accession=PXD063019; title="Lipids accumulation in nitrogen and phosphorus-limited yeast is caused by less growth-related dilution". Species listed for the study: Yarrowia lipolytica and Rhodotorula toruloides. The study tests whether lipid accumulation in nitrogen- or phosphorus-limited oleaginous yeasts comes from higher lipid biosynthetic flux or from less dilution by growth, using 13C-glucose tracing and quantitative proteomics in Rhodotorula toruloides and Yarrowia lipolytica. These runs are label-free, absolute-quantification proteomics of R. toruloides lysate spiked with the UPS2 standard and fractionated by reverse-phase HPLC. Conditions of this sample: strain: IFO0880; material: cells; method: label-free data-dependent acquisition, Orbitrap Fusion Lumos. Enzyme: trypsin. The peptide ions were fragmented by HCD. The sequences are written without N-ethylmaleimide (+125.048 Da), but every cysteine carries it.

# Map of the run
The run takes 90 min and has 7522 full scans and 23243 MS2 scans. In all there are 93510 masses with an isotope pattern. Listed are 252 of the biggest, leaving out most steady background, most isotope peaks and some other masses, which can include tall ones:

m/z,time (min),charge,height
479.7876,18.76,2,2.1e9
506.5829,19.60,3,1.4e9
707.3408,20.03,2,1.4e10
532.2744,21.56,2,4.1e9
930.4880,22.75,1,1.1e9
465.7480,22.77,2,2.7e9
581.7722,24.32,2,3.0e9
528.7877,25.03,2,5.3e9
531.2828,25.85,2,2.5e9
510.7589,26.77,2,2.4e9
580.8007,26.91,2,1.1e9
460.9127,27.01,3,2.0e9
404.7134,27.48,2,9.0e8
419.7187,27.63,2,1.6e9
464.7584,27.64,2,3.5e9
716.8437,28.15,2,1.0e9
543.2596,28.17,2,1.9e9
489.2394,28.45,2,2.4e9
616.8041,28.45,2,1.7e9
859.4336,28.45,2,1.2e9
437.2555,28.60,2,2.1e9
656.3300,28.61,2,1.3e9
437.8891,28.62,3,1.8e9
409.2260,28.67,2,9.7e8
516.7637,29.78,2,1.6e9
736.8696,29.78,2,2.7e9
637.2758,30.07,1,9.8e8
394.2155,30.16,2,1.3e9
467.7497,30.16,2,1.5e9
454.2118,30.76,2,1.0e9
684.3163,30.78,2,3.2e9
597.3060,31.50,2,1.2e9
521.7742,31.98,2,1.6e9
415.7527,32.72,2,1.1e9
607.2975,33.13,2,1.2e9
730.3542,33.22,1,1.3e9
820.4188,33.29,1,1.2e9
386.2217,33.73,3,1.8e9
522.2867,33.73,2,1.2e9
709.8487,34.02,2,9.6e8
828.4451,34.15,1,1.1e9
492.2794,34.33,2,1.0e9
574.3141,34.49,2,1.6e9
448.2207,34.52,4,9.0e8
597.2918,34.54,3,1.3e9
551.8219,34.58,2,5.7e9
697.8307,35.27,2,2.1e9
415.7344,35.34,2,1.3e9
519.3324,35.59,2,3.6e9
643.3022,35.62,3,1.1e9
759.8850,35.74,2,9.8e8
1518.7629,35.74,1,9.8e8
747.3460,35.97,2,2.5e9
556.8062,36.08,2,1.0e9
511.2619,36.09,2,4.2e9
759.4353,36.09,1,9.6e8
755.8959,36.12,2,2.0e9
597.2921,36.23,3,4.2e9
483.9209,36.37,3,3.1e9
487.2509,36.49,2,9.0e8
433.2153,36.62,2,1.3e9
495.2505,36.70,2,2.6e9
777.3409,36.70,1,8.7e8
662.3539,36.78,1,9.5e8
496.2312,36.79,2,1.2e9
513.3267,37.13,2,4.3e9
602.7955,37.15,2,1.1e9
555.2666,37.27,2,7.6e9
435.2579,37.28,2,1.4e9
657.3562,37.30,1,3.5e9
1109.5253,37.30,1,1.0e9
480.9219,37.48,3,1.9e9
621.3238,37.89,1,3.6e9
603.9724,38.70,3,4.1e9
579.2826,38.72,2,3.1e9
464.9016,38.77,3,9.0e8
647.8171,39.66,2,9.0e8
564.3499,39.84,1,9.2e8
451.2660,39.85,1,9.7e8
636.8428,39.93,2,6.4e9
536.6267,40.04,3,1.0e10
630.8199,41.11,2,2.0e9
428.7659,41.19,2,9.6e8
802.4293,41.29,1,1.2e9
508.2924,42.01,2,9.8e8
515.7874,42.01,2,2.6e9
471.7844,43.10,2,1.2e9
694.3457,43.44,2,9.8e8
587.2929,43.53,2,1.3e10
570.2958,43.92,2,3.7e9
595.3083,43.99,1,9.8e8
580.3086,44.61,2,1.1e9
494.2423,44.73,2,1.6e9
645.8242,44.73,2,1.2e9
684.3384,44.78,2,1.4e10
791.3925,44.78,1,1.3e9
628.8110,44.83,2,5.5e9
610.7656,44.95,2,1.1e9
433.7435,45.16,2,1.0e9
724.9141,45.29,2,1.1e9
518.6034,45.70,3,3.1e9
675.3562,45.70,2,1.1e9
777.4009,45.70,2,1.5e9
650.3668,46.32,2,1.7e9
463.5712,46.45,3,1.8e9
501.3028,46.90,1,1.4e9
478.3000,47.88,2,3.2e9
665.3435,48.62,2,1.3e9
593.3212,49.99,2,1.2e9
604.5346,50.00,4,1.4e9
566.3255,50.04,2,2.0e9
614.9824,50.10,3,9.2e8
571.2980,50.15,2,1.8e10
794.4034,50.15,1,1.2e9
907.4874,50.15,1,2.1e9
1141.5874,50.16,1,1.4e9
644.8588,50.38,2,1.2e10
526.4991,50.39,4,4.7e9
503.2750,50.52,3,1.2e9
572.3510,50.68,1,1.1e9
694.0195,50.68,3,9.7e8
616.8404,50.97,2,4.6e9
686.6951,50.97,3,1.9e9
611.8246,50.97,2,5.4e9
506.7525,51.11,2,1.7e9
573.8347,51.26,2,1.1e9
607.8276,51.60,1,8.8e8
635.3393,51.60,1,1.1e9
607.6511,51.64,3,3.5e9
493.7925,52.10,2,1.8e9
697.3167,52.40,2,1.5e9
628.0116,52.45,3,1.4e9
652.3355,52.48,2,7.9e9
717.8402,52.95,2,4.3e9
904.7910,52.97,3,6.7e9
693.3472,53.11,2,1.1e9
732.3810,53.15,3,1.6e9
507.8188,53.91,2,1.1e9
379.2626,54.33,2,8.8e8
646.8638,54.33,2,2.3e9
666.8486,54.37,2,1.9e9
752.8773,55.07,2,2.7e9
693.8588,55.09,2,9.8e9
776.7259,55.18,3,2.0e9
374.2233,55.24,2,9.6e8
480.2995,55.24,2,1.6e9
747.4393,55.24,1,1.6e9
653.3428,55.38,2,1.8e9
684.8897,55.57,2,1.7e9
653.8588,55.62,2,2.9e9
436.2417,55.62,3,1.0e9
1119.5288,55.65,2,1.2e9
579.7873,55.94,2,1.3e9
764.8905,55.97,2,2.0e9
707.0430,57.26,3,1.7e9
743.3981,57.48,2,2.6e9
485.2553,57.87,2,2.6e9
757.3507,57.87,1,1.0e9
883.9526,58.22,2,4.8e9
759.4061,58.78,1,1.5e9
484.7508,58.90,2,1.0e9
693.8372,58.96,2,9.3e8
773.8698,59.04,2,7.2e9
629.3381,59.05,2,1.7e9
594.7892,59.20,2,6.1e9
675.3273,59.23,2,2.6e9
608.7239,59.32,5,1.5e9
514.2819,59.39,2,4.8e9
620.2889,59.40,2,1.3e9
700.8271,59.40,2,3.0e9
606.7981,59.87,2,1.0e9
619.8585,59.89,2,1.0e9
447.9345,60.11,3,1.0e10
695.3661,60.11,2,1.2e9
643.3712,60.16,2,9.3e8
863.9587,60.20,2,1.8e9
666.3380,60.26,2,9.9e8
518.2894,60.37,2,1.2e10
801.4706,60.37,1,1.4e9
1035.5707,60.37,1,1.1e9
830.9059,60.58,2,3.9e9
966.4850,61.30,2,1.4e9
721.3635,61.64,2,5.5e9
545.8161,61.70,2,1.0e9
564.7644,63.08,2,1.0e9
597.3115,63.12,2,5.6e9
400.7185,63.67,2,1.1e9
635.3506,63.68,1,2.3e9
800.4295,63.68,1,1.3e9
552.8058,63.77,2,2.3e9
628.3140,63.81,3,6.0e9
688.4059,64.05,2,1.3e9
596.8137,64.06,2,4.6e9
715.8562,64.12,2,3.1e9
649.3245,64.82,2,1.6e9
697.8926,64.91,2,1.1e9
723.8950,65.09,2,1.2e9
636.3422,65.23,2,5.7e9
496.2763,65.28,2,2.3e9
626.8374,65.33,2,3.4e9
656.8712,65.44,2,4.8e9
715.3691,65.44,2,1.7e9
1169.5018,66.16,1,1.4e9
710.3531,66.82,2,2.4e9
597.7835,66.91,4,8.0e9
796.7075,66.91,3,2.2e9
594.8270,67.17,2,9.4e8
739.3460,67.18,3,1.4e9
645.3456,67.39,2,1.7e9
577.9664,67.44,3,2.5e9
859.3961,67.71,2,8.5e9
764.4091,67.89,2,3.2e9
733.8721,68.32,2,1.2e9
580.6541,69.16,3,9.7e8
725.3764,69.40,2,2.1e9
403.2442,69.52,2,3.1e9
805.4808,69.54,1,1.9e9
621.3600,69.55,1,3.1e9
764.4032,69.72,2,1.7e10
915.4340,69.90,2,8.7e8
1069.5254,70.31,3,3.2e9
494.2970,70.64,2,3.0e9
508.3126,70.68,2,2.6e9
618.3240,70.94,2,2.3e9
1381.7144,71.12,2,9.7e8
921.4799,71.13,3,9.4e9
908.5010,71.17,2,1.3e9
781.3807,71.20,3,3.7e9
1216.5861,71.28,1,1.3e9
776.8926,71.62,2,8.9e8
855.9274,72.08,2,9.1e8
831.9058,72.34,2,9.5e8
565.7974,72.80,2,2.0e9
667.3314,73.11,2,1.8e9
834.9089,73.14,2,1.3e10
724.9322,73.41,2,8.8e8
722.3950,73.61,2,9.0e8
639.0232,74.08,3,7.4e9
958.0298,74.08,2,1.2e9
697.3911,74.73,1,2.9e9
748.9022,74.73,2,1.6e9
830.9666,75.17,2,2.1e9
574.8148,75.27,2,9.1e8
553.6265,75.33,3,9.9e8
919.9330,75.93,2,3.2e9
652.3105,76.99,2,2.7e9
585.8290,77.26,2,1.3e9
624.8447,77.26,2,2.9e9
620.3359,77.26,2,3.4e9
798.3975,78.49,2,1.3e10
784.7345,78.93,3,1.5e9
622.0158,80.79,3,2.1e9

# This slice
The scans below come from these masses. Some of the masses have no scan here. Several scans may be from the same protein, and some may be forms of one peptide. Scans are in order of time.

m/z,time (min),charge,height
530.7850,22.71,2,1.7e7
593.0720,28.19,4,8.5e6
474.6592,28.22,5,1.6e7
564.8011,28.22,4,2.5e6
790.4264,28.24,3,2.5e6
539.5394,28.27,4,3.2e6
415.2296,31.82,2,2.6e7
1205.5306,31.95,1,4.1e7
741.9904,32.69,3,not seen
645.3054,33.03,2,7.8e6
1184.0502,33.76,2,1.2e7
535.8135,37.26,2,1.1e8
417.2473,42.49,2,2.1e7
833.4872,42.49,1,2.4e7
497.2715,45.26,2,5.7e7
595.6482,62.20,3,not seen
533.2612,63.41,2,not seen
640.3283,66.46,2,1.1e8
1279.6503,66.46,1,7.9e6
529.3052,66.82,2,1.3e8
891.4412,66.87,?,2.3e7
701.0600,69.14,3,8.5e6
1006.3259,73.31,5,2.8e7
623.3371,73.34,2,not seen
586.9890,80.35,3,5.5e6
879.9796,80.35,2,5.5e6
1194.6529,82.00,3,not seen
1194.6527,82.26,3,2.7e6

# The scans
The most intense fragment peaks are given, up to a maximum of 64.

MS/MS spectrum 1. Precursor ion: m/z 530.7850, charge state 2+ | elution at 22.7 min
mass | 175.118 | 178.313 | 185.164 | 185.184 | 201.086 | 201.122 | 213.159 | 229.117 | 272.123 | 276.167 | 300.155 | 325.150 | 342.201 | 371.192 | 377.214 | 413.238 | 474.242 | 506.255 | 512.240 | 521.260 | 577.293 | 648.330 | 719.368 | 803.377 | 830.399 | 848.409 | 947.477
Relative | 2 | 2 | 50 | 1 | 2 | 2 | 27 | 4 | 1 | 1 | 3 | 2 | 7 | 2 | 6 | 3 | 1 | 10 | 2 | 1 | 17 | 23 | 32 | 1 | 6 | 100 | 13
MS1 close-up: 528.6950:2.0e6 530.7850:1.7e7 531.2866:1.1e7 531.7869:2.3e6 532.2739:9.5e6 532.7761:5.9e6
Rank 1: IVEAAAETTR [very strong]
Peaks accounted for:
- 175.118: y1
- 185.164: a2
- 201.086: int. EA
- 201.122: int. VE-CO
- 213.159: b2
- 229.117: int. VE
- 272.123: int. EAA
- 276.167: y2
- 300.155: int. VEA
- 342.201: b3
- 371.192: int. VEAA
- 377.214: y3
- 413.238: b4
- 474.242: y9++
- 506.255: y4
- 577.293: y5
- 648.330: y6
- 719.368: y7
- 830.399: y8-H2O
- 848.409: y8
- 947.477: y9

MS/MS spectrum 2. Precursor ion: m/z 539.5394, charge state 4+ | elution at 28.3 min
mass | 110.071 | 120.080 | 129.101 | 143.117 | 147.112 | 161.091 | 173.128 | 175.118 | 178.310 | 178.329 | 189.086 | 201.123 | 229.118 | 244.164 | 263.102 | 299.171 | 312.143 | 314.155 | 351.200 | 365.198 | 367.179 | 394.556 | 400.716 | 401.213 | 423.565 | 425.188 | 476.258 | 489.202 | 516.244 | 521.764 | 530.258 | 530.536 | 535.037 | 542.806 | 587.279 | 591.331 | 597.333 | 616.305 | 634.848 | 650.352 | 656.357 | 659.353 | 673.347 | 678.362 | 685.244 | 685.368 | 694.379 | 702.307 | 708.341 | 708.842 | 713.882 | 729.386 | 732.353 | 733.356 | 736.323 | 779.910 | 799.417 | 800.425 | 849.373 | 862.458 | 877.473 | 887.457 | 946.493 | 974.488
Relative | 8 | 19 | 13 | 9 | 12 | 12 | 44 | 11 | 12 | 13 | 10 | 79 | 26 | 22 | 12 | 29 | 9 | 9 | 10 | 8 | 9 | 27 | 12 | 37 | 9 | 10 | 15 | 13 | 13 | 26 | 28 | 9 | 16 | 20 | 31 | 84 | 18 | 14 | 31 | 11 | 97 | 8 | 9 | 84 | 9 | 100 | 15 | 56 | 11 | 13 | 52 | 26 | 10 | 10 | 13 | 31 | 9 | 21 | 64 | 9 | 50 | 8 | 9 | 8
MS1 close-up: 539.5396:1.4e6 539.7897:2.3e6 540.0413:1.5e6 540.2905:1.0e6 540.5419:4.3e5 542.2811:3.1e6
Rank 1: TSSRPSLASSPPRPHPGQAPK [very strong]
Peaks accounted for:
- 110.071: Imm-H
- 129.101: y1-H2O
- 147.112: y1
- 161.091: a2
- 173.128: int. SL-CO
- 189.086: b2
- 201.123: int. SL
- 244.164: y2
- 299.171: y6++
- 365.198: b7++
- 394.556: y11+++
- 400.716: b8++
- 423.565: y12+++
- 476.258: y14+++
- 535.037: parent-H2O++++
- 542.806: y10++
- 591.331: y11++
- 597.333: y6
- 616.305: b6
- 634.848: y12++
- 656.357: y19+++
- 678.362: y13++
- 685.368: y20+++
- 713.882: y14++
- 729.386: b7
- 779.910: b15++
- 800.425: b8
- 862.458: y17++
- 887.457: b9
- 946.493: a10
- 974.488: b10

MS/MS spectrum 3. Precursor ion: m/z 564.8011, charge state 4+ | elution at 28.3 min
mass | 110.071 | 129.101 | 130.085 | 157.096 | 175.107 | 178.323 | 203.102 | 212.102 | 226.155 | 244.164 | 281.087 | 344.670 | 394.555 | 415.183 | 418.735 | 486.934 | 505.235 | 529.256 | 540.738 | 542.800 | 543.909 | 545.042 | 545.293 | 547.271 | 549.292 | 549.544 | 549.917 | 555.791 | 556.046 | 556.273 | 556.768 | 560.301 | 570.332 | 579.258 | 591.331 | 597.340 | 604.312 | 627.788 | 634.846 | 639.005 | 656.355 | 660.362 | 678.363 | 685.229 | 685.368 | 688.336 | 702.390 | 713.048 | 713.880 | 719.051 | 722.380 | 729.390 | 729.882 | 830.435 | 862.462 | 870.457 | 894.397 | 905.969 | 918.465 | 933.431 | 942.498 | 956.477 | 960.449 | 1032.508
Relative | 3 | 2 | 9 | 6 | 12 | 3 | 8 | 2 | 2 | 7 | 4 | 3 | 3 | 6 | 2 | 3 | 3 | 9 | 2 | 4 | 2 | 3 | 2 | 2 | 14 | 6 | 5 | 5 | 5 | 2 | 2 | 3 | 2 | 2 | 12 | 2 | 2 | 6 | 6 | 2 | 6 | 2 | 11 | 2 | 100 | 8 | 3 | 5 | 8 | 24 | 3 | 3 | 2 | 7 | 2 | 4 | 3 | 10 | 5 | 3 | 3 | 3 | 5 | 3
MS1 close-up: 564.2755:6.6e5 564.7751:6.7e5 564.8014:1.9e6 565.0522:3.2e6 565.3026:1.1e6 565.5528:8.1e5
Against scan 2, the neutral mass is about 101.05 Da heavier. The peaks in common include scan 2's y11++, y11+++, y12++, y13++, y14++, y17++, y19+++ and y20+++. Moved by the same mass: that scan's b7 to 830.435 (b8 here).
Rank 1: TTSSRPSLASSPPRPHPGQAPK [very strong]
Peaks accounted for:
- 110.071: Imm-H
- 129.101: y1-H2O
- 130.085: y1-NH3
- 175.107: a2
- 203.102: b2
- 226.155: y2-H2O
- 244.164: y2
- 394.555: y11+++
- 542.800: y10++
- 560.301: parent-H2O++++
- 591.331: y11++
- 597.340: y6
- 634.846: y12++
- 656.355: y19+++
- 678.363: y13++
- 685.368: y20+++
- 713.880: y14++
- 719.051: y21+++
- 830.435: b8
- 862.462: y17++

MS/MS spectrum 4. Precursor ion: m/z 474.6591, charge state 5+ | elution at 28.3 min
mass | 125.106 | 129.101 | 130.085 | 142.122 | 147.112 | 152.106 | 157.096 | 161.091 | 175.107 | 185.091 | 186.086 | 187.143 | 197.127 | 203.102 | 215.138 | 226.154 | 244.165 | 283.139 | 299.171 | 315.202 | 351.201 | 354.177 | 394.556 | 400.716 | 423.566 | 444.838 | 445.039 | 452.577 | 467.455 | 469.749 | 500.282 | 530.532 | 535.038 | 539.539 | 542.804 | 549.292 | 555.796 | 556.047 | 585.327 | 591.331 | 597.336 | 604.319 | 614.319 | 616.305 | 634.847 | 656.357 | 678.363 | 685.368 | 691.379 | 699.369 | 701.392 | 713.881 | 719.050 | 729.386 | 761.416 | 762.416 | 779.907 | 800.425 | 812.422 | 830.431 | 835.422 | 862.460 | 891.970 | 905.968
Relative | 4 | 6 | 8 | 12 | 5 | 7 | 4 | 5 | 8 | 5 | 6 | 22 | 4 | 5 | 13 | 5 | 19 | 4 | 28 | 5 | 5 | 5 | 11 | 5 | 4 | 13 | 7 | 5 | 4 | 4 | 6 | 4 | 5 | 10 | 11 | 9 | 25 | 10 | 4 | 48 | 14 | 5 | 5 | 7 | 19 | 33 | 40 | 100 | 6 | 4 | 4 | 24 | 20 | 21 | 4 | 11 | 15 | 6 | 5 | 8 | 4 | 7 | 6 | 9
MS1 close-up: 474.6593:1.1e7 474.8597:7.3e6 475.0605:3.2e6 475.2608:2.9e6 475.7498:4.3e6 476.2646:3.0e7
Relative to scan 3, the neutral mass is about 113.08 Da heavier. The two peak together, so the shorter may have broken off the longer in the ion source. Shared peaks include that scan's y11+++, y12++, y13++, y14++, y17++, y19+++, y20+++ and y21+++.
Rank 1: LTTSSRPSLASSPPRPHPGQAPK [very strong]
Peaks accounted for:
- 129.101: y1-H2O
- 130.085: y1-NH3
- 147.112: y1
- 157.096: int. PS-CO
- 175.107: int. TT-CO
- 185.091: int. PS
- 186.086: int. GQ
- 187.143: a2
- 197.127: b2-H2O
- 203.102: int. TT
- 215.138: b2
- 226.154: y2-H2O
- 244.165: y2
- 283.139: int. PGQ
- 299.171: y6++
- 315.202: y3
- 354.177: int. PGQA
- 394.556: y11+++
- 423.566: y12+++
- 452.577: y13+++
- 500.282: y5
- 542.804: y10++
- 585.327: int. PPRPH
- 591.331: y11++
- 597.336: y6
- 634.847: y12++
- 656.357: y19+++
- 678.363: y13++
- 685.368: y20+++
- 713.881: y14++
- 719.050: y21+++
- 812.422: b8-H2O
- 830.431: b8
- 862.460: y17++

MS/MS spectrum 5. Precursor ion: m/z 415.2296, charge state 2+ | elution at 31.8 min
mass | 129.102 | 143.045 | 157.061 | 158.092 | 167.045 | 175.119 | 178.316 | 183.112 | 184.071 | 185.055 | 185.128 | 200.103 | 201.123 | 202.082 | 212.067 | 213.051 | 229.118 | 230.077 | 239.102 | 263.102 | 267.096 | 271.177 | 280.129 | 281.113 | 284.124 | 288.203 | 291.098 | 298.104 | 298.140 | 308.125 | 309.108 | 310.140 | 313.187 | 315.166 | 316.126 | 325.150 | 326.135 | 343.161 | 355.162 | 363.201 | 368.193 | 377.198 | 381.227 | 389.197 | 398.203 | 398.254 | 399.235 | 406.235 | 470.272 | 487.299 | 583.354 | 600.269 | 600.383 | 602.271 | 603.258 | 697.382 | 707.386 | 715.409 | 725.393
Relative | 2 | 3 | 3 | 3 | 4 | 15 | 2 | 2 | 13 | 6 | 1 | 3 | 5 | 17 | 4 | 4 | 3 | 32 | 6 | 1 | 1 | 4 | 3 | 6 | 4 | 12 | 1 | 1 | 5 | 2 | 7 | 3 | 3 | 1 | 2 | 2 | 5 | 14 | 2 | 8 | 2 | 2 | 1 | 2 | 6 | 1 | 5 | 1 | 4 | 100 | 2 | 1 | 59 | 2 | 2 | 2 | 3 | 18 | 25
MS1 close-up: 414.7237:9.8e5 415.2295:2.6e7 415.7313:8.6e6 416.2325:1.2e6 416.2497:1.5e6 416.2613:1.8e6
Rank 1: NDLAQLR [very strong]
Peaks accounted for:
- 158.092: y1-NH3
- 175.119: y1
- 185.128: int. LA
- 200.103: int. AQ
- 201.123: int. DL-CO
- 202.082: a2
- 212.067: b2-H2O
- 213.051: b2-NH3
- 229.118: int. DL
- 230.077: b2
- 271.177: y2-NH3
- 288.203: y2
- 313.187: int. LAQ
- 315.166: a3
- 325.150: b3-H2O
- 326.135: b3-NH3
- 343.161: b3
- 398.254: y3-H2O
- 399.235: y3-NH3
- 470.272: y4-NH3
- 487.299: y4
- 583.354: y5-NH3
- 600.383: y5
- 715.409: y6

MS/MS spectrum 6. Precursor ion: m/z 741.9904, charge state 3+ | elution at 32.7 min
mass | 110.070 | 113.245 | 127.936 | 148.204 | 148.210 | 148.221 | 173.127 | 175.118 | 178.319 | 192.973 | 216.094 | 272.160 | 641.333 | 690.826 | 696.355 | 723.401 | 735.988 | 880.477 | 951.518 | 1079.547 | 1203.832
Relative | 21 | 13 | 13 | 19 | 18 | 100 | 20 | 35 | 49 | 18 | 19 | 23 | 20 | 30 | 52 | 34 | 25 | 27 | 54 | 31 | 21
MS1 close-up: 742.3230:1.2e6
Rank 1: no peptide assigned

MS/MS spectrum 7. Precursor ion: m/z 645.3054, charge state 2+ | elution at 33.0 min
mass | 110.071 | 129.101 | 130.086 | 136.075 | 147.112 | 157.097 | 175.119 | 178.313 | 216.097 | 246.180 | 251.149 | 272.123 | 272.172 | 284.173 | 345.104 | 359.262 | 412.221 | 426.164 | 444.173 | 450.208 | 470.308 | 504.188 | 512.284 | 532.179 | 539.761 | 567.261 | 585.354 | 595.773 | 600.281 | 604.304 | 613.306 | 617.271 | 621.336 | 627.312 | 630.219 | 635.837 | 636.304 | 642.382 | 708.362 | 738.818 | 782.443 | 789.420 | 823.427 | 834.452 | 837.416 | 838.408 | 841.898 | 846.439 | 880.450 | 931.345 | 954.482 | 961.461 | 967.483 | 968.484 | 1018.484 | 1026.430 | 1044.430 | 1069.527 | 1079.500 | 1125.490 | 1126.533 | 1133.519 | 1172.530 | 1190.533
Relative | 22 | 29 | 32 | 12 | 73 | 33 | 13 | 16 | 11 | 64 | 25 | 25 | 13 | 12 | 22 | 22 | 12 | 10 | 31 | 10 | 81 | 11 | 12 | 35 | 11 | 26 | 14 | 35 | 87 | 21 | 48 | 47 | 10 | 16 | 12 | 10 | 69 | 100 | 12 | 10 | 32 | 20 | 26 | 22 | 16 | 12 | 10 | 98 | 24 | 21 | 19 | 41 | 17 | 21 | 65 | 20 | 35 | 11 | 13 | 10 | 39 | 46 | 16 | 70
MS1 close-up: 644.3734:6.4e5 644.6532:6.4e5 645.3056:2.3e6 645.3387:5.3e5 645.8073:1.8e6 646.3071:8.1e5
Rank 1: VGDGDGM[+15.9949]GPEIVK [very strong]
Peaks accounted for:
- 129.101: a2
- 130.086: y1-NH3
- 147.112: y1
- 157.097: b2
- 246.180: y2
- 272.123: b3
- 345.104: int. GDGD
- 359.262: y3
- 426.164: b5-H2O
- 444.173: b5
- 567.261: y11++
- 585.354: y5
- 595.773: y12++
- 613.306: parent-CH4SO++
- 630.219: b7-H2O
- 636.304: parent-H2O++
- 642.382: y6
- 782.443: y8-CH4SO
- 789.420: y7
- 846.439: y8
- 931.345: b10
- 954.482: y10-CH4SO
- 961.461: y9
- 1018.484: y10
- 1026.430: b11-H2O
- 1044.430: b11
- 1079.500: b12-CH4SO
- 1125.490: b12-H2O
- 1126.533: y12-CH4SO
- 1133.519: y11
- 1172.530: y12-H2O
- 1190.533: y12
Looks chimeric with: IHLEQSEQSGPVDVEHK, charge 3, m/z 644.65; its peaks: b2 251.149, y2 284.173, y4 512.284, b5 621.336, y5 627.312, b6 708.362, y7 823.427, y8 880.450, y9 967.483

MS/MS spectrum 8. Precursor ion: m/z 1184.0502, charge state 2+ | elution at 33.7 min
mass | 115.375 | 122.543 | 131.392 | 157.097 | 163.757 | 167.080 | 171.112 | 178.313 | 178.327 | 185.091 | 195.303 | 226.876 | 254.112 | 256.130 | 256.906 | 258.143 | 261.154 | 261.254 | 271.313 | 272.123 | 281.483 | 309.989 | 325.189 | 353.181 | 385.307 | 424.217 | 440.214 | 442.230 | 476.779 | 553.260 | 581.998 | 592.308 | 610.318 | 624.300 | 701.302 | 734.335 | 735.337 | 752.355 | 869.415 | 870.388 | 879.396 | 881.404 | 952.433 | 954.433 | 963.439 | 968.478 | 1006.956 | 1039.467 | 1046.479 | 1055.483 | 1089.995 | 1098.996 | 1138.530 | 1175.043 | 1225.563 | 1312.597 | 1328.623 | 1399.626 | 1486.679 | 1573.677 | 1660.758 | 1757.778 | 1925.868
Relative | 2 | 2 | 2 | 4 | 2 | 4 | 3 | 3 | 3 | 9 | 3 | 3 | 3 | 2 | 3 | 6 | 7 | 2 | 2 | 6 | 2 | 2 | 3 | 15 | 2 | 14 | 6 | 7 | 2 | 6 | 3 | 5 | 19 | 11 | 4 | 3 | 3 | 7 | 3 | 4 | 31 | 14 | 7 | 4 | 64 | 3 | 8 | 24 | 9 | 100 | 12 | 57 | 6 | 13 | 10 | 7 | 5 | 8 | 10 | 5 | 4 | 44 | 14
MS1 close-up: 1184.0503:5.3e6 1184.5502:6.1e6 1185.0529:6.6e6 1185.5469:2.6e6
Rank 1: VASPSPAPSSSSSSVSAEQAEYNK [very strong]
Peaks accounted for:
- 157.097: int. SP-CO
- 167.080: int. SP-H2O
- 171.112: b2
- 185.091: int. SP
- 254.112: int. SPS-H2O
- 256.130: int. ASP
- 258.143: b3
- 261.154: y2
- 272.123: int. SPS
- 353.181: int. PSPA
- 424.217: y3
- 440.214: int. PAPSS
- 442.230: b5
- 553.260: y4
- 592.308: b7-H2O
- 610.318: b7
- 624.300: y5
- 734.335: y6-H2O
- 735.337: y6-NH3
- 752.355: y6
- 870.388: y17-H2O++
- 879.396: y17++
- 881.404: y7
- 952.433: y8
- 954.433: y19-H2O++
- 963.439: y19++
- 968.478: b11
- 1006.956: y20++
- 1039.467: y9
- 1046.479: y21-H2O++
- 1055.483: b12
- 1089.995: y22-H2O++
- 1098.996: y22++
- 1138.530: y10
- 1175.043: parent-H2O++
- 1225.563: y11
- 1312.597: y12
- 1328.623: b15
- 1399.626: y13
- 1486.679: b17
- 1573.677: y15
- 1757.778: y17
- 1925.868: y19

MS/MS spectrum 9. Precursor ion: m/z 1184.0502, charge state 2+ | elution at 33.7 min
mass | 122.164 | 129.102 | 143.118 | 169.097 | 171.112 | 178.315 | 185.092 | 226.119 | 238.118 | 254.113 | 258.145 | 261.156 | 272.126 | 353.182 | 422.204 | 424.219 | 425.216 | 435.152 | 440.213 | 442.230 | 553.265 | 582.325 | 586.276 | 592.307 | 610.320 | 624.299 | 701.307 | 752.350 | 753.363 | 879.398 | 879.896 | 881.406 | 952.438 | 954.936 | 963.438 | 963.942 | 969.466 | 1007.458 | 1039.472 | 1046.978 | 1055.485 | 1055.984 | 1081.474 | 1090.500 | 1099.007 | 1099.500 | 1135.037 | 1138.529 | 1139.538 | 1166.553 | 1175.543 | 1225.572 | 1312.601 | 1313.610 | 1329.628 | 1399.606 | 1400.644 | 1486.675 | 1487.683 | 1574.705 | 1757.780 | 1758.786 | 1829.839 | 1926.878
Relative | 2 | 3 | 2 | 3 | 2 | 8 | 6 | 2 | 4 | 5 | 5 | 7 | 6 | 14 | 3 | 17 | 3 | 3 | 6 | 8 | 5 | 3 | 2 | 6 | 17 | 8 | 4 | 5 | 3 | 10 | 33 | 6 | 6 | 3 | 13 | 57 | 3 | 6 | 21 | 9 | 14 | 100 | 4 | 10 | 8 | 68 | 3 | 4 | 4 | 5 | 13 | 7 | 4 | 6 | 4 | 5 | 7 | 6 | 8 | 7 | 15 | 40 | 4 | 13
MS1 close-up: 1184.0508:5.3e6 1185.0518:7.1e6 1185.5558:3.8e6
Same precursor as scan 8 and at about the same time. Recurring here: scan 8's y9, y10, y11, y12, y17, y17++, y19++ and y22++.
Rank 1: VASPSPAPSSSSSSVSAEQAEYNK [very strong]
Peaks accounted for:
- 129.102: y1-H2O
- 143.118: a2
- 171.112: b2
- 254.113: int. SPS-H2O
- 258.145: b3
- 261.156: y2
- 272.126: int. SPS
- 353.182: int. PSPA
- 424.219: y3
- 440.213: int. PAPSS
- 442.230: b5
- 553.265: y4
- 582.325: a7
- 592.307: b7-H2O
- 610.320: b7
- 624.299: y5
- 752.350: y6
- 879.398: y17++
- 881.406: y7
- 952.438: y8
- 954.936: y19-NH3++
- 963.438: y19++
- 1039.472: y9
- 1046.978: y21-NH3++
- 1090.500: y22-NH3++
- 1099.007: y22++
- 1138.529: y10
- 1139.538: y10 isotope
- 1175.543: parent-NH3++
- 1225.572: y11
- 1312.601: y12
- 1313.610: y12 isotope
- 1757.780: y17
- 1926.878: b21-NH3

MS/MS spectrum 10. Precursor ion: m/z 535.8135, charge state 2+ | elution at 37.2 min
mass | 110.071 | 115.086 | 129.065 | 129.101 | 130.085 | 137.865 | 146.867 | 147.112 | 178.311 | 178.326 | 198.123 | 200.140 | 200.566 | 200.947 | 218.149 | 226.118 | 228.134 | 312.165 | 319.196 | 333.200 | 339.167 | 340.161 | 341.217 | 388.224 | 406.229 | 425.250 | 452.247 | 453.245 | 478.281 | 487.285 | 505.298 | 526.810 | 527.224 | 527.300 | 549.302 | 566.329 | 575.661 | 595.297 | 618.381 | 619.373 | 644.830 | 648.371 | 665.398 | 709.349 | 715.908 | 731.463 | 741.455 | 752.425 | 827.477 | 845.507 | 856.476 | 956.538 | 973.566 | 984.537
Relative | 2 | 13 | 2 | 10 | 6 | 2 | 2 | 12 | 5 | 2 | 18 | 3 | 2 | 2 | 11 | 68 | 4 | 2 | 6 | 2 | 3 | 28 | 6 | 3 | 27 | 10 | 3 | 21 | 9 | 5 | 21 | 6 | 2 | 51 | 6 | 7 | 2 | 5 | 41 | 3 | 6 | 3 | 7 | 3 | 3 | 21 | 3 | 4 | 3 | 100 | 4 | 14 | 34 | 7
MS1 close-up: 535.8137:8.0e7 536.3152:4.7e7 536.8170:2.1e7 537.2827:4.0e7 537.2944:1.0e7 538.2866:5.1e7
Rank 1: PQNILVSTAK [very strong]
Peaks accounted for:
- 129.101: y1-H2O
- 130.085: y1-NH3
- 147.112: y1
- 198.123: a2
- 200.140: y2-H2O
- 218.149: y2
- 226.118: b2
- 228.134: int. NI
- 312.165: a3
- 319.196: y3
- 340.161: b3
- 341.217: int. NIL
- 406.229: y4
- 425.250: a4
- 453.245: b4
- 478.281: y9-H2O++
- 487.285: y9++
- 505.298: y5
- 526.810: parent-H2O++
- 527.300: parent-NH3++
- 549.302: b5-NH3
- 566.329: b5
- 618.381: y6
- 648.371: b6-NH3
- 665.398: b6
- 731.463: y7
- 752.425: b7
- 845.507: y8
- 956.538: y9-NH3
- 973.566: y9

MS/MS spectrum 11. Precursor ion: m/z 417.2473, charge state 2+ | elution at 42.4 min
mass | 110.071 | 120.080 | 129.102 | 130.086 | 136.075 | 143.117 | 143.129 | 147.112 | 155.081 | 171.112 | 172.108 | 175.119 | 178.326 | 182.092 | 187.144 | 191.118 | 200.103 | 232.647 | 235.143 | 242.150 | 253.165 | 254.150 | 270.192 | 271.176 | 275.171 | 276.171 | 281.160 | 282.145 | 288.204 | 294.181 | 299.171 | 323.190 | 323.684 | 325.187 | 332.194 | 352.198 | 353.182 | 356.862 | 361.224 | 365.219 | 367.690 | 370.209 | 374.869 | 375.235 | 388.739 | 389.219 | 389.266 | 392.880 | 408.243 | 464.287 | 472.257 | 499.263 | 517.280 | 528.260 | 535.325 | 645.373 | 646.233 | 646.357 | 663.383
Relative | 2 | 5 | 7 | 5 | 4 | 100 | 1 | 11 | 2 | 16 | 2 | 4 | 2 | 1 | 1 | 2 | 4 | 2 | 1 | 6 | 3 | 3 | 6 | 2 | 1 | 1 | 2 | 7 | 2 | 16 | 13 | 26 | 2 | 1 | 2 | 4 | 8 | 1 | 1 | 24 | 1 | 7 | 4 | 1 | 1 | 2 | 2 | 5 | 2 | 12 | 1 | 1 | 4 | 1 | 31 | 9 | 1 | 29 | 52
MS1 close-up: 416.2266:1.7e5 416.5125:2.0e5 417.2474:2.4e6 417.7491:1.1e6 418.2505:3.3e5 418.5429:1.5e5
Rank 1: GIQAVAFK [very strong]
Peaks accounted for:
- 120.080: Imm-F
- 129.102: y1-H2O
- 130.086: y1-NH3
- 143.117: a2
- 147.112: y1
- 171.112: b2
- 172.108: int. QA-CO
- 200.103: int. QA
- 232.647: y4++
- 242.150: int. IQ
- 271.176: a3
- 276.171: y2-H2O
- 281.160: b3-H2O
- 282.145: b3-NH3
- 294.181: y2
- 299.171: b3
- 323.684: y6-NH3++
- 332.194: y6++
- 352.198: b4-H2O
- 353.182: b4-NH3
- 365.219: y3
- 370.209: b4
- 388.739: y7++
- 389.219: int. AVAF
- 408.243: parent-H2O++
- 464.287: y4
- 535.325: y5
- 646.357: y6-NH3
- 663.383: y6

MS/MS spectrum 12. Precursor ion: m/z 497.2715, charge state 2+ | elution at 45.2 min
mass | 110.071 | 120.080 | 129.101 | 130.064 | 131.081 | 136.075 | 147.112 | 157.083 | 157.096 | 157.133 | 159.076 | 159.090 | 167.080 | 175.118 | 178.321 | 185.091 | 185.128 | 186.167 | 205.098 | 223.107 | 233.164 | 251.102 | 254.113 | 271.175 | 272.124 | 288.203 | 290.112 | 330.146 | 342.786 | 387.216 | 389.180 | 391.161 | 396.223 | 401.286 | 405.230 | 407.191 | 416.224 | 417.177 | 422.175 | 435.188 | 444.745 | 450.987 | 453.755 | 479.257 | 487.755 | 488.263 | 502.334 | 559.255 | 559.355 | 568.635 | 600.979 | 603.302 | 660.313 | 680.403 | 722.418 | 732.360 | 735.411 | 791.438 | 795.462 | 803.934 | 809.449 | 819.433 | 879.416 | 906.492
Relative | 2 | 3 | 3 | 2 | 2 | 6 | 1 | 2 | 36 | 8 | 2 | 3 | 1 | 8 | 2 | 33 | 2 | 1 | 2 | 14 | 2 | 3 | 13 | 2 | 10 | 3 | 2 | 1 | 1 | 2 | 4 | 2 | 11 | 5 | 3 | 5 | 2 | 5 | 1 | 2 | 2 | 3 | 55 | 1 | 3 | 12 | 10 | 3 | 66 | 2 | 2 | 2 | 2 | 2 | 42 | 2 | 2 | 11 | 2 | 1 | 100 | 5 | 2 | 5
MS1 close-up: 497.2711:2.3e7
Rank 1: SPSYGTLLR [very strong]
Peaks accounted for:
- 131.081: int. GT-CO
- 136.075: Imm-Y
- 157.096: a2
- 159.076: int. GT
- 167.080: b2-H2O
- 175.118: y1
- 185.091: b2
- 223.107: int. SY-CO
- 251.102: int. SY
- 254.113: b3-H2O
- 271.175: y2-NH3
- 272.124: b3
- 288.203: y2
- 396.223: y7-H2O++
- 401.286: y3
- 405.230: y7++
- 407.191: a4
- 417.177: b4-H2O
- 435.188: b4
- 444.745: y8-H2O++
- 453.755: y8++
- 488.263: parent-H2O++
- 502.334: y4
- 559.355: y5
- 722.418: y6
- 791.438: y7-H2O
- 809.449: y7

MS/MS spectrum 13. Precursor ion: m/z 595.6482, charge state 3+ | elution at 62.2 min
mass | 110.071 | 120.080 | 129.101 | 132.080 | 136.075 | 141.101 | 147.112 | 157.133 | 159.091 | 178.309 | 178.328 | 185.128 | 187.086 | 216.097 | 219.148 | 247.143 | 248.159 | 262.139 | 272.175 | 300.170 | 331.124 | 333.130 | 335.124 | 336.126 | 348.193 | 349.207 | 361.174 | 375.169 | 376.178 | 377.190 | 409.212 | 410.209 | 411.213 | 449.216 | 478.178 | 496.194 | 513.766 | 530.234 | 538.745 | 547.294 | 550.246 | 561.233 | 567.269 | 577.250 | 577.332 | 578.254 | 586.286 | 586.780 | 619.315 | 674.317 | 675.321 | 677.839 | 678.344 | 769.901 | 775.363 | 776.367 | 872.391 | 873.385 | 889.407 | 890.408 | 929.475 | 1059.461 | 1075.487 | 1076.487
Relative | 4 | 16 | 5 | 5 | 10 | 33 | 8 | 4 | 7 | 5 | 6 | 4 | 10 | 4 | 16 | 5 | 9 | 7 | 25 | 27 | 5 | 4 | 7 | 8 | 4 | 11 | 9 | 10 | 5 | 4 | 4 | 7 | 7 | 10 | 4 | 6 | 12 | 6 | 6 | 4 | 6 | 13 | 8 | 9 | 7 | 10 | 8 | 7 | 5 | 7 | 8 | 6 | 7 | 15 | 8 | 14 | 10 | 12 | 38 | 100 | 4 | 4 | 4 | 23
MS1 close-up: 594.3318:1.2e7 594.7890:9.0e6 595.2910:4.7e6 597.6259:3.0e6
Rank 1: none found
Some peaks fit a peptide that may have been co-isolated: IWNTIGECK, charge 2, m/z 594.79; its peaks: y1 147.112, b2 300.170, y2 375.169, y4 561.233, y5 674.317, y6 775.363, y7 889.407, y8 1075.487

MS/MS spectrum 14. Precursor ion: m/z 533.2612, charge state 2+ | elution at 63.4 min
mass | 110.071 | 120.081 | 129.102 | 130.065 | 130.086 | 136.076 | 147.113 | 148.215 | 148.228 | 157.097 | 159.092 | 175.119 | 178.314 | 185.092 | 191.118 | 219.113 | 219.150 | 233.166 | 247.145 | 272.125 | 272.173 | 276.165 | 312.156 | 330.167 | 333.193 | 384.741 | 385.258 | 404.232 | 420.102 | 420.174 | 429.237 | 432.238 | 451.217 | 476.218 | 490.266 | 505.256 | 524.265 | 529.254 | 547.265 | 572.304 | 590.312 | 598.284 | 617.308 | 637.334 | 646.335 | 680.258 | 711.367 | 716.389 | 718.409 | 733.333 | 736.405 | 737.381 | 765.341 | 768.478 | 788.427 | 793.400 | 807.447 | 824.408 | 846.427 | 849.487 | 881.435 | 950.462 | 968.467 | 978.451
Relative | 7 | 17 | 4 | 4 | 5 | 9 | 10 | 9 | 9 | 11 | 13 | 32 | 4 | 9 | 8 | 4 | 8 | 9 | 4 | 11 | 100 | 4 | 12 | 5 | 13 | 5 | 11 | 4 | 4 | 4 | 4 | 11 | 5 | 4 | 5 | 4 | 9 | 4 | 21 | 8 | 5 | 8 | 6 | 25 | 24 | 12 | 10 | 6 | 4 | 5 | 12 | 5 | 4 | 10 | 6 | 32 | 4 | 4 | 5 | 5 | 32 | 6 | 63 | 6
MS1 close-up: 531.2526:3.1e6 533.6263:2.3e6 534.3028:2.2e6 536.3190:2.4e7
Rank 1: PSGSFWAWK [very strong]
Peaks accounted for:
- 120.081: Imm-F
- 129.102: y1-H2O
- 130.086: y1-NH3
- 147.113: y1
- 157.097: a2
- 159.092: Imm-W
- 185.092: b2
- 333.193: y2
- 404.232: y3
- 476.218: b5
- 572.304: y4-H2O
- 590.312: y4
- 733.333: b7
- 737.381: y5
- 824.408: y6
- 881.435: y7
- 950.462: y8-H2O
- 968.467: y8

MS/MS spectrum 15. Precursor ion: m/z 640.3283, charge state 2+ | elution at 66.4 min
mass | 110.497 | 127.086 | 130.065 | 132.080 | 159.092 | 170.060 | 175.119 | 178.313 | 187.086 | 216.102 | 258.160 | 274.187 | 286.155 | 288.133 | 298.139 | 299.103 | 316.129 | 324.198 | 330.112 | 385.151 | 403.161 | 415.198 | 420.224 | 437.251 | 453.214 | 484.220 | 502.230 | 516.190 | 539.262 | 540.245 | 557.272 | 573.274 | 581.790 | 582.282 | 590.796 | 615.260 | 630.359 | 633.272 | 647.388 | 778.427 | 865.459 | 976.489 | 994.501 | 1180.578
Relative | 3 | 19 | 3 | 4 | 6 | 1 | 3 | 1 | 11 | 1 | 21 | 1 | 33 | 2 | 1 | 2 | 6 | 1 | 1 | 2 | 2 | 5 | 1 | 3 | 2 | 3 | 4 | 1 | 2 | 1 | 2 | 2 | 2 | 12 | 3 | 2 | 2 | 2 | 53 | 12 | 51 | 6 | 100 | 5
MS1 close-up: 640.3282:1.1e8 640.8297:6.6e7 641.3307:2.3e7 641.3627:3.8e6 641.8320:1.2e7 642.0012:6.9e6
Rank 1: VWESMPIYVR [very strong]
Peaks accounted for:
- 159.092: Imm-W
- 175.119: y1
- 258.160: a2
- 274.187: y2
- 286.155: b2
- 288.133: int. WE-CO
- 316.129: int. WE
- 324.198: y5++
- 385.151: int. WES-H2O
- 403.161: int. WES
- 415.198: b3
- 420.224: y3-NH3
- 437.251: y3
- 484.220: b4-H2O
- 502.230: b4
- 581.790: y9-H2O++
- 582.282: y9-NH3++
- 590.796: y9++
- 615.260: b5-H2O
- 630.359: y5-NH3
- 633.272: b5
- 647.388: y5
- 778.427: y6
- 865.459: y7
- 976.489: y8-H2O
- 994.501: y8
- 1180.578: y9

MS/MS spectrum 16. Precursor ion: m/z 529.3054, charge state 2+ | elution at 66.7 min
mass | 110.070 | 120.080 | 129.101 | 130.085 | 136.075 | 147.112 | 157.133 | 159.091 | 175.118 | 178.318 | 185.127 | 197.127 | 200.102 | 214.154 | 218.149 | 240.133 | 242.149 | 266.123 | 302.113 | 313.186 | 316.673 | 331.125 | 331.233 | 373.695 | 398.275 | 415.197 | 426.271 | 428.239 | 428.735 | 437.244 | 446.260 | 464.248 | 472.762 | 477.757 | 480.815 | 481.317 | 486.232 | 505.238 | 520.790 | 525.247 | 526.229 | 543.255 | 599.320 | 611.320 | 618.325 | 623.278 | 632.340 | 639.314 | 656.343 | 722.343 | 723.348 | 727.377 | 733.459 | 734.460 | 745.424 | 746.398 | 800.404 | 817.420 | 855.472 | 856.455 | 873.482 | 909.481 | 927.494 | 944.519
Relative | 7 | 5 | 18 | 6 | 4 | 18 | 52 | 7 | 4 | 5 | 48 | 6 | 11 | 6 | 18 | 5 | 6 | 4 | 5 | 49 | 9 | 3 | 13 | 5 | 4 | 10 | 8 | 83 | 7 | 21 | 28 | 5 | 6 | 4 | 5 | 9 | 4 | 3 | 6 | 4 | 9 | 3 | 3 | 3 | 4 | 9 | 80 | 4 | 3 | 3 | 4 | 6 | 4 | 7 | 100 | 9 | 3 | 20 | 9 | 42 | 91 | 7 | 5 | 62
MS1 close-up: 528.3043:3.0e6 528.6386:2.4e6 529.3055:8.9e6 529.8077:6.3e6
Rank 1: LAQLWDIAK [very strong]
Peaks accounted for:
- 129.101: y1-H2O
- 130.085: y1-NH3
- 147.112: y1
- 157.133: a2
- 159.091: Imm-W
- 185.127: b2
- 200.102: int. AQ
- 214.154: int. QL-CO
- 218.149: y2
- 242.149: int. QL
- 302.113: int. WD
- 313.186: b3
- 316.673: y5++
- 331.233: y3
- 398.275: a4
- 415.197: int. LWD
- 426.271: b4
- 428.239: y7-H2O++
- 428.735: y7-NH3++
- 437.244: y7++
- 446.260: y4
- 464.248: y8-NH3++
- 472.762: y8++
- 486.232: int. WDIA
- 520.790: parent-NH3++
- 543.255: int. QLWD
- 632.340: y5
- 727.377: b6
- 745.424: y6
- 855.472: y7-H2O
- 856.455: y7-NH3
- 873.482: y7
- 927.494: y8-NH3
- 944.519: y8

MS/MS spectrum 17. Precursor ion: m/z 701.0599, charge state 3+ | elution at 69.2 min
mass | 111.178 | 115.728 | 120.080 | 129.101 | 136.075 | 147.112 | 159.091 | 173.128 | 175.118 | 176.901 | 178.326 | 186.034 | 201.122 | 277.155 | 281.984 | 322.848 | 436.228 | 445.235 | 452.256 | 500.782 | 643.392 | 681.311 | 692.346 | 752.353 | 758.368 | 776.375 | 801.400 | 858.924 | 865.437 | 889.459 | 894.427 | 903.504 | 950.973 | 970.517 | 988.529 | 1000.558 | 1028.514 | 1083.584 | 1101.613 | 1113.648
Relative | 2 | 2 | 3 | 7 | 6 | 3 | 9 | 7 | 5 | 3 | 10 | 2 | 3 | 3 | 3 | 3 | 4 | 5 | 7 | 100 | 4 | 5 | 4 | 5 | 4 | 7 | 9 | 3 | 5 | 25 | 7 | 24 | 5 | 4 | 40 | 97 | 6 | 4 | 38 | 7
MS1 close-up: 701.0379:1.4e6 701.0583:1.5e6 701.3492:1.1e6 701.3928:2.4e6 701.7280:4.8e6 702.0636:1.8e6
Rank 1: KPSSTSSTLVLPPYVQGALR [strong]
Peaks accounted for:
- 136.075: Imm-Y
- 175.118: y1
- 436.228: b9-H2O++
- 445.235: b9++
- 452.256: y8++
- 500.782: y9++
- 643.392: y6
- 758.368: b8-H2O
- 776.375: b8
- 889.459: b9
- 903.504: y8
- 970.517: b10-H2O
- 988.529: b10
- 1000.558: y9
- 1101.613: b11
- 1113.648: y10

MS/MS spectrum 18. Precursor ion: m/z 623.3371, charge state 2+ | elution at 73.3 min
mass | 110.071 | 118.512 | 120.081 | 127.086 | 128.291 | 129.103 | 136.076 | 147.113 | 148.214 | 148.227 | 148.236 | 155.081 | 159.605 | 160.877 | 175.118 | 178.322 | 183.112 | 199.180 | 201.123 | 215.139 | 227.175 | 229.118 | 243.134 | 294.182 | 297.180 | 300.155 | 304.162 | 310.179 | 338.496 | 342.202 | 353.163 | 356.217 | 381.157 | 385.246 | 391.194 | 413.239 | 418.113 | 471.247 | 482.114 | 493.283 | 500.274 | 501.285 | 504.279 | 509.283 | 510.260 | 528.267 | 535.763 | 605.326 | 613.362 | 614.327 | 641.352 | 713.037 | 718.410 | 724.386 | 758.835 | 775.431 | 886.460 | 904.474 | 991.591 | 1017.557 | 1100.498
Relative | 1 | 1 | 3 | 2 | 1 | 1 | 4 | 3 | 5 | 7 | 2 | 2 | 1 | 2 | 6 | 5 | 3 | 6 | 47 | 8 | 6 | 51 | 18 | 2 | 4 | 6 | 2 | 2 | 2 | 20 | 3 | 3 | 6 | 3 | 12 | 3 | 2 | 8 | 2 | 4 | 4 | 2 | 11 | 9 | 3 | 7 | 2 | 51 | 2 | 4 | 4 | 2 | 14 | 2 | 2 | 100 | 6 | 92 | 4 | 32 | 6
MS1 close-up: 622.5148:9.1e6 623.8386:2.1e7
Rank 1: DLLEGITLSER [very strong]
Peaks accounted for:
- 175.118: y1
- 199.180: int. LL-CO
- 201.123: a2
- 215.139: int. IT
- 227.175: int. LL
- 229.118: b2
- 243.134: int. LE
- 300.155: int. LEG
- 304.162: y2
- 342.202: b3
- 356.217: int. LLE
- 385.246: int. GITL
- 391.194: y3
- 413.239: int. LLEG
- 471.247: b4
- 500.274: y9-H2O++
- 504.279: y4
- 509.283: y9++
- 510.260: b5-H2O
- 528.267: b5
- 605.326: y5
- 614.327: parent-H2O++
- 641.352: b6
- 718.410: y6
- 724.386: b7-H2O
- 775.431: y7
- 886.460: y8-H2O
- 904.474: y8
- 1017.557: y9

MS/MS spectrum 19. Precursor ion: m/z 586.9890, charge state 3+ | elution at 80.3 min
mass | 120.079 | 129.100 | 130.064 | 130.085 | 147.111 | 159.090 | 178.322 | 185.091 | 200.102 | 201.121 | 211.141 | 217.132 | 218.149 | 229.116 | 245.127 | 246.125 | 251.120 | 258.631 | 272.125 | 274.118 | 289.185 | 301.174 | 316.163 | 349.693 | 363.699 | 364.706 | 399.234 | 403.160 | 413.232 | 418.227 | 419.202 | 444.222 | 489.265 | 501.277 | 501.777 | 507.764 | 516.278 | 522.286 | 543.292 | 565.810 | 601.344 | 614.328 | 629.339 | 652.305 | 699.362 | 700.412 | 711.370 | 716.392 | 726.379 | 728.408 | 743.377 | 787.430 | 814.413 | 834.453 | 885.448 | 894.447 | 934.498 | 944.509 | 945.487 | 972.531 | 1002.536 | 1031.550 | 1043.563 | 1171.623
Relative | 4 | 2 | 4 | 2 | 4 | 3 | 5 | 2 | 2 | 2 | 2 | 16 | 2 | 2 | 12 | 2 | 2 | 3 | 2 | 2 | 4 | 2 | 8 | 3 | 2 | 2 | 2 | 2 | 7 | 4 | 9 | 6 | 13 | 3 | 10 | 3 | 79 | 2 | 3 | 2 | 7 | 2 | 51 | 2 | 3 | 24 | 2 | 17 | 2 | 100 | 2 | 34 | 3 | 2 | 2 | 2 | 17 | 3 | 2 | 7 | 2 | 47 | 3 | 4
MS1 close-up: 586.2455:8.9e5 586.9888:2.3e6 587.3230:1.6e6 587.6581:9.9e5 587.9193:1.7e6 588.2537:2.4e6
Rank 1: DRFPLVPFAQVAEAAK [very strong]
Peaks accounted for:
- 120.079: Imm-F
- 129.100: y1-H2O
- 130.085: y1-NH3
- 147.111: y1
- 200.102: int. AQ
- 201.121: y2-NH3
- 211.141: int. PL
- 217.132: int. FP-CO
- 218.149: y2
- 245.127: int. FP
- 258.631: b4++
- 272.125: int. AEA
- 289.185: y3
- 316.163: int. PFA
- 349.693: y7-H2O++
- 364.706: b6++
- 413.232: b7++
- 418.227: y4
- 419.202: b3
- 444.222: int. PFAQ
- 489.265: y5
- 507.764: y10-NH3++
- 516.278: y10++
- 522.286: b9++
- 543.292: int. PFAQV
- 565.810: y11++
- 601.344: a5
- 614.328: int. PFAQVA
- 629.339: b5
- 699.362: y7-NH3
- 700.412: a6
- 716.392: y7
- 728.408: b6
- 787.430: y8
- 934.498: y9
- 972.531: b8
- 1031.550: y10
- 1043.563: b9
- 1171.623: b10

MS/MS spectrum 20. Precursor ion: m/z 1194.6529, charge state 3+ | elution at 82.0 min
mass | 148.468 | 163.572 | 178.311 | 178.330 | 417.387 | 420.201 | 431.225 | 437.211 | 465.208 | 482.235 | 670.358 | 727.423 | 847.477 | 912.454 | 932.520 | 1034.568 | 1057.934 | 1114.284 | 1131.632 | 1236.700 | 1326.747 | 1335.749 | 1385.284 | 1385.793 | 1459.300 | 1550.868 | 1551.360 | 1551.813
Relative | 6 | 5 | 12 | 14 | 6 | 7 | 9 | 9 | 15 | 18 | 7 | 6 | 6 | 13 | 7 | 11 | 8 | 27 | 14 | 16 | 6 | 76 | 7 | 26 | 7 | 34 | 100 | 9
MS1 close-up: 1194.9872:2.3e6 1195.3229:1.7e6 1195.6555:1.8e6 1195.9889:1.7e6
Rank 1: GNAPAAPSFVPTPIPSTLPPRPAAAPPAGGPPIDIAAK [weak]
Peaks accounted for:
- 431.225: int. PSFV
- 465.208: b6-NH3
- 482.235: b6
- 912.454: b10
- 932.520: y20++
- 1131.632: y24++
- 1236.700: y26++
- 1326.747: y28-H2O++
- 1335.749: y28++
- 1385.284: y29++
- 1550.868: y32++
- 1551.360: y32++ isotope

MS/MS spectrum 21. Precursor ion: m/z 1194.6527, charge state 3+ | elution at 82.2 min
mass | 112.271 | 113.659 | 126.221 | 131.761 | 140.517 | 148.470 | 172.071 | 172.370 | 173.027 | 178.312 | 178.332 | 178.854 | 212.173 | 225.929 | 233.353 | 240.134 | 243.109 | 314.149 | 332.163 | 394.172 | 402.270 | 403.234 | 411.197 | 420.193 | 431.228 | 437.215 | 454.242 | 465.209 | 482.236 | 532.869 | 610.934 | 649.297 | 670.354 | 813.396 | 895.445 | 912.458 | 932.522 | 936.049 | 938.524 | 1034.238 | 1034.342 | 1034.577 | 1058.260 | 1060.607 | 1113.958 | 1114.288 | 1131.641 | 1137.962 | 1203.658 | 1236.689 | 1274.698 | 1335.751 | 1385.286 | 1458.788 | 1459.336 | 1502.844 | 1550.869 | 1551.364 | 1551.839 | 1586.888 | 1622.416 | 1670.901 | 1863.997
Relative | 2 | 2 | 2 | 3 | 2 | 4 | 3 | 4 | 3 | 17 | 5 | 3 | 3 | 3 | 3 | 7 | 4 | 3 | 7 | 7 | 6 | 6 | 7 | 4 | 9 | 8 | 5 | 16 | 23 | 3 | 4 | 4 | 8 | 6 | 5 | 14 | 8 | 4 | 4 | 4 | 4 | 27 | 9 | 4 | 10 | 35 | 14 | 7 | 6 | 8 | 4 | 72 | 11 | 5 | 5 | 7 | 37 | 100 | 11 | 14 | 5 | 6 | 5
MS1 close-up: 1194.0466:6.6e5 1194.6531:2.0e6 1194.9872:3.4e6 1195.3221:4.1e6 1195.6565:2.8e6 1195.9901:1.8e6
Rank 1: GNAPAAPSFVPTPIPSTLPPRPAAAPPAGGPPIDIAAK [strong]
Peaks accounted for:
- 172.071: b2
- 240.134: int. APA
- 243.109: b3
- 394.172: b5-NH3
- 402.270: y4
- 411.197: b5
- 431.228: int. PSFV
- 454.242: a6
- 465.209: b6-NH3
- 482.236: b6
- 649.297: b8-NH3
- 813.396: b9
- 895.445: b10-NH3
- 912.458: b10
- 932.522: y20++
- 938.524: y10
- 1113.958: y35+++
- 1114.288: y35+++ isotope
- 1131.641: y24++
- 1203.658: y13
- 1236.689: y26++
- 1274.698: y14
- 1335.751: y28++
- 1385.286: y29++
- 1550.869: y32++
- 1551.364: y32++ isotope

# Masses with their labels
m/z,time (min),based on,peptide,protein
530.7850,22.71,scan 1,IVEAAAETTR,Proteophosphoglycan ppg4 (A0A0K3CQC2)
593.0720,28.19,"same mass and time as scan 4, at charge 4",LTTSSRPSLASSPPRPHPGQAPK,HotDog domain-containing protein (A0A0K3CM91)
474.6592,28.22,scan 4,LTTSSRPSLASSPPRPHPGQAPK,HotDog domain-containing protein (A0A0K3CM91)
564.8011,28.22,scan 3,TTSSRPSLASSPPRPHPGQAPK,HotDog domain-containing protein (A0A0K3CM91)
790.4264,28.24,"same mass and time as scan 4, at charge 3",LTTSSRPSLASSPPRPHPGQAPK,HotDog domain-containing protein (A0A0K3CM91)
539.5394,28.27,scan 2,TSSRPSLASSPPRPHPGQAPK,HotDog domain-containing protein (A0A0K3CM91)
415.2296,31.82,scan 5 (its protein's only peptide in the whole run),NDLAQLR,Actin filament binding protein (A0A2T0A707) (rests on one peptide)
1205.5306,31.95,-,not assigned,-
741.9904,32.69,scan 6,not assigned,-
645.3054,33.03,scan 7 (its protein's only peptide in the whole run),VGDGDGM[+15.9949]GPEIVK,Cyclin-dependent kinase 1 (A0A2S9ZVS8) (rests on one peptide)
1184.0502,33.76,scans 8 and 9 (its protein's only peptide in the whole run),VASPSPAPSSSSSSVSAEQAEYNK,Secreted protein (A0A2T0A2M5) (rests on one peptide)
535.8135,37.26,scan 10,PQNILVSTAK,non-specific serine/threonine protein kinase (A0A0K3CCE8)
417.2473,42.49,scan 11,GIQAVAFK,Pre-mRNA processing factor 3 (PRP3)-domain containing protein (A0A2T0AEI5)
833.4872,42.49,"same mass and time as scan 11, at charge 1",GIQAVAFK,Pre-mRNA processing factor 3 (PRP3)-domain containing protein (A0A2T0AEI5)
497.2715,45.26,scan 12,SPSYGTLLR,Proteophosphoglycan ppg4 (A0A0K3CQC2)
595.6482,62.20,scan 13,not assigned,-
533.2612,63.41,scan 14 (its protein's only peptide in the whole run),PSGSFWAWK,Proteasome subunit alpha type (A0A511KD17) (rests on one peptide)
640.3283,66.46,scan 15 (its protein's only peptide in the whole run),VWESMPIYVR,phosphatidylserine decarboxylase (A0A0K3CT30) (rests on one peptide)
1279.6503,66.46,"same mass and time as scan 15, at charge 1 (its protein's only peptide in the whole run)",VWESMPIYVR,phosphatidylserine decarboxylase (A0A0K3CT30) (rests on one peptide)
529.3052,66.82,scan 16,LAQLWDIAK,Pre-mRNA processing factor 3 (PRP3)-domain containing protein (A0A2T0AEI5)
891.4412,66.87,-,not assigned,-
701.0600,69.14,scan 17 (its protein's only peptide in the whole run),KPSSTSSTLVLPPYVQGALR,FGENESH: predicted gene_14.8 protein (A0A0K3CPG8) (rests on one peptide)
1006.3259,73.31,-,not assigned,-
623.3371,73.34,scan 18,DLLEGITLSER,non-specific serine/threonine protein kinase (A0A0K3CCE8)
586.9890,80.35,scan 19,DRFPLVPFAQVAEAAK,non-specific serine/threonine protein kinase (A0A0K3CCE8)
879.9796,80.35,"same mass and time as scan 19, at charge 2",DRFPLVPFAQVAEAAK,non-specific serine/threonine protein kinase (A0A0K3CCE8)
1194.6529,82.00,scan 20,GNAPAAPSFVPTPIPSTLPPRPAAAPPAGGPPIDIAAK (uncertain),"Pre-mRNA processing factor 3 (PRP3)-domain containing protein (A0A2T0AEI5), if the peptide is right"
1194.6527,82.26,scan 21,GNAPAAPSFVPTPIPSTLPPRPAAAPPAGGPPIDIAAK,Pre-mRNA processing factor 3 (PRP3)-domain containing protein (A0A2T0AEI5)

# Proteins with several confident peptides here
- Scans 1 and 12: 2 peptides of Proteophosphoglycan ppg4 (FGENESH: predicted gene_15.29, A0A0K3CQC2). These scans cover residues 381-389 and 471-480 of its 701 residues.
- Scans 2, 3 and 4: 3 peptides of HotDog domain-containing protein (FGENESH: predicted gene_10.288, A0A0K3CM91). These scans cover residues 28-50 of its 325 residues.
- Scans 10, 18 and 19: 3 peptides of non-specific serine/threonine protein kinase (FGENESH: predicted gene_6.197, A0A0K3CCE8). These scans cover residues 525-540, 896-906 and 1094-1103 of its 1407 residues.
- Scans 11, 16 and 21: 3 peptides of Pre-mRNA processing factor 3 (PRP3)-domain containing protein (AAT19DRAFT_13441, A0A2T0AEI5). These scans cover residues 26-63, 479-486 and 624-632 of its 642 residues. Scan 20 may belong here too.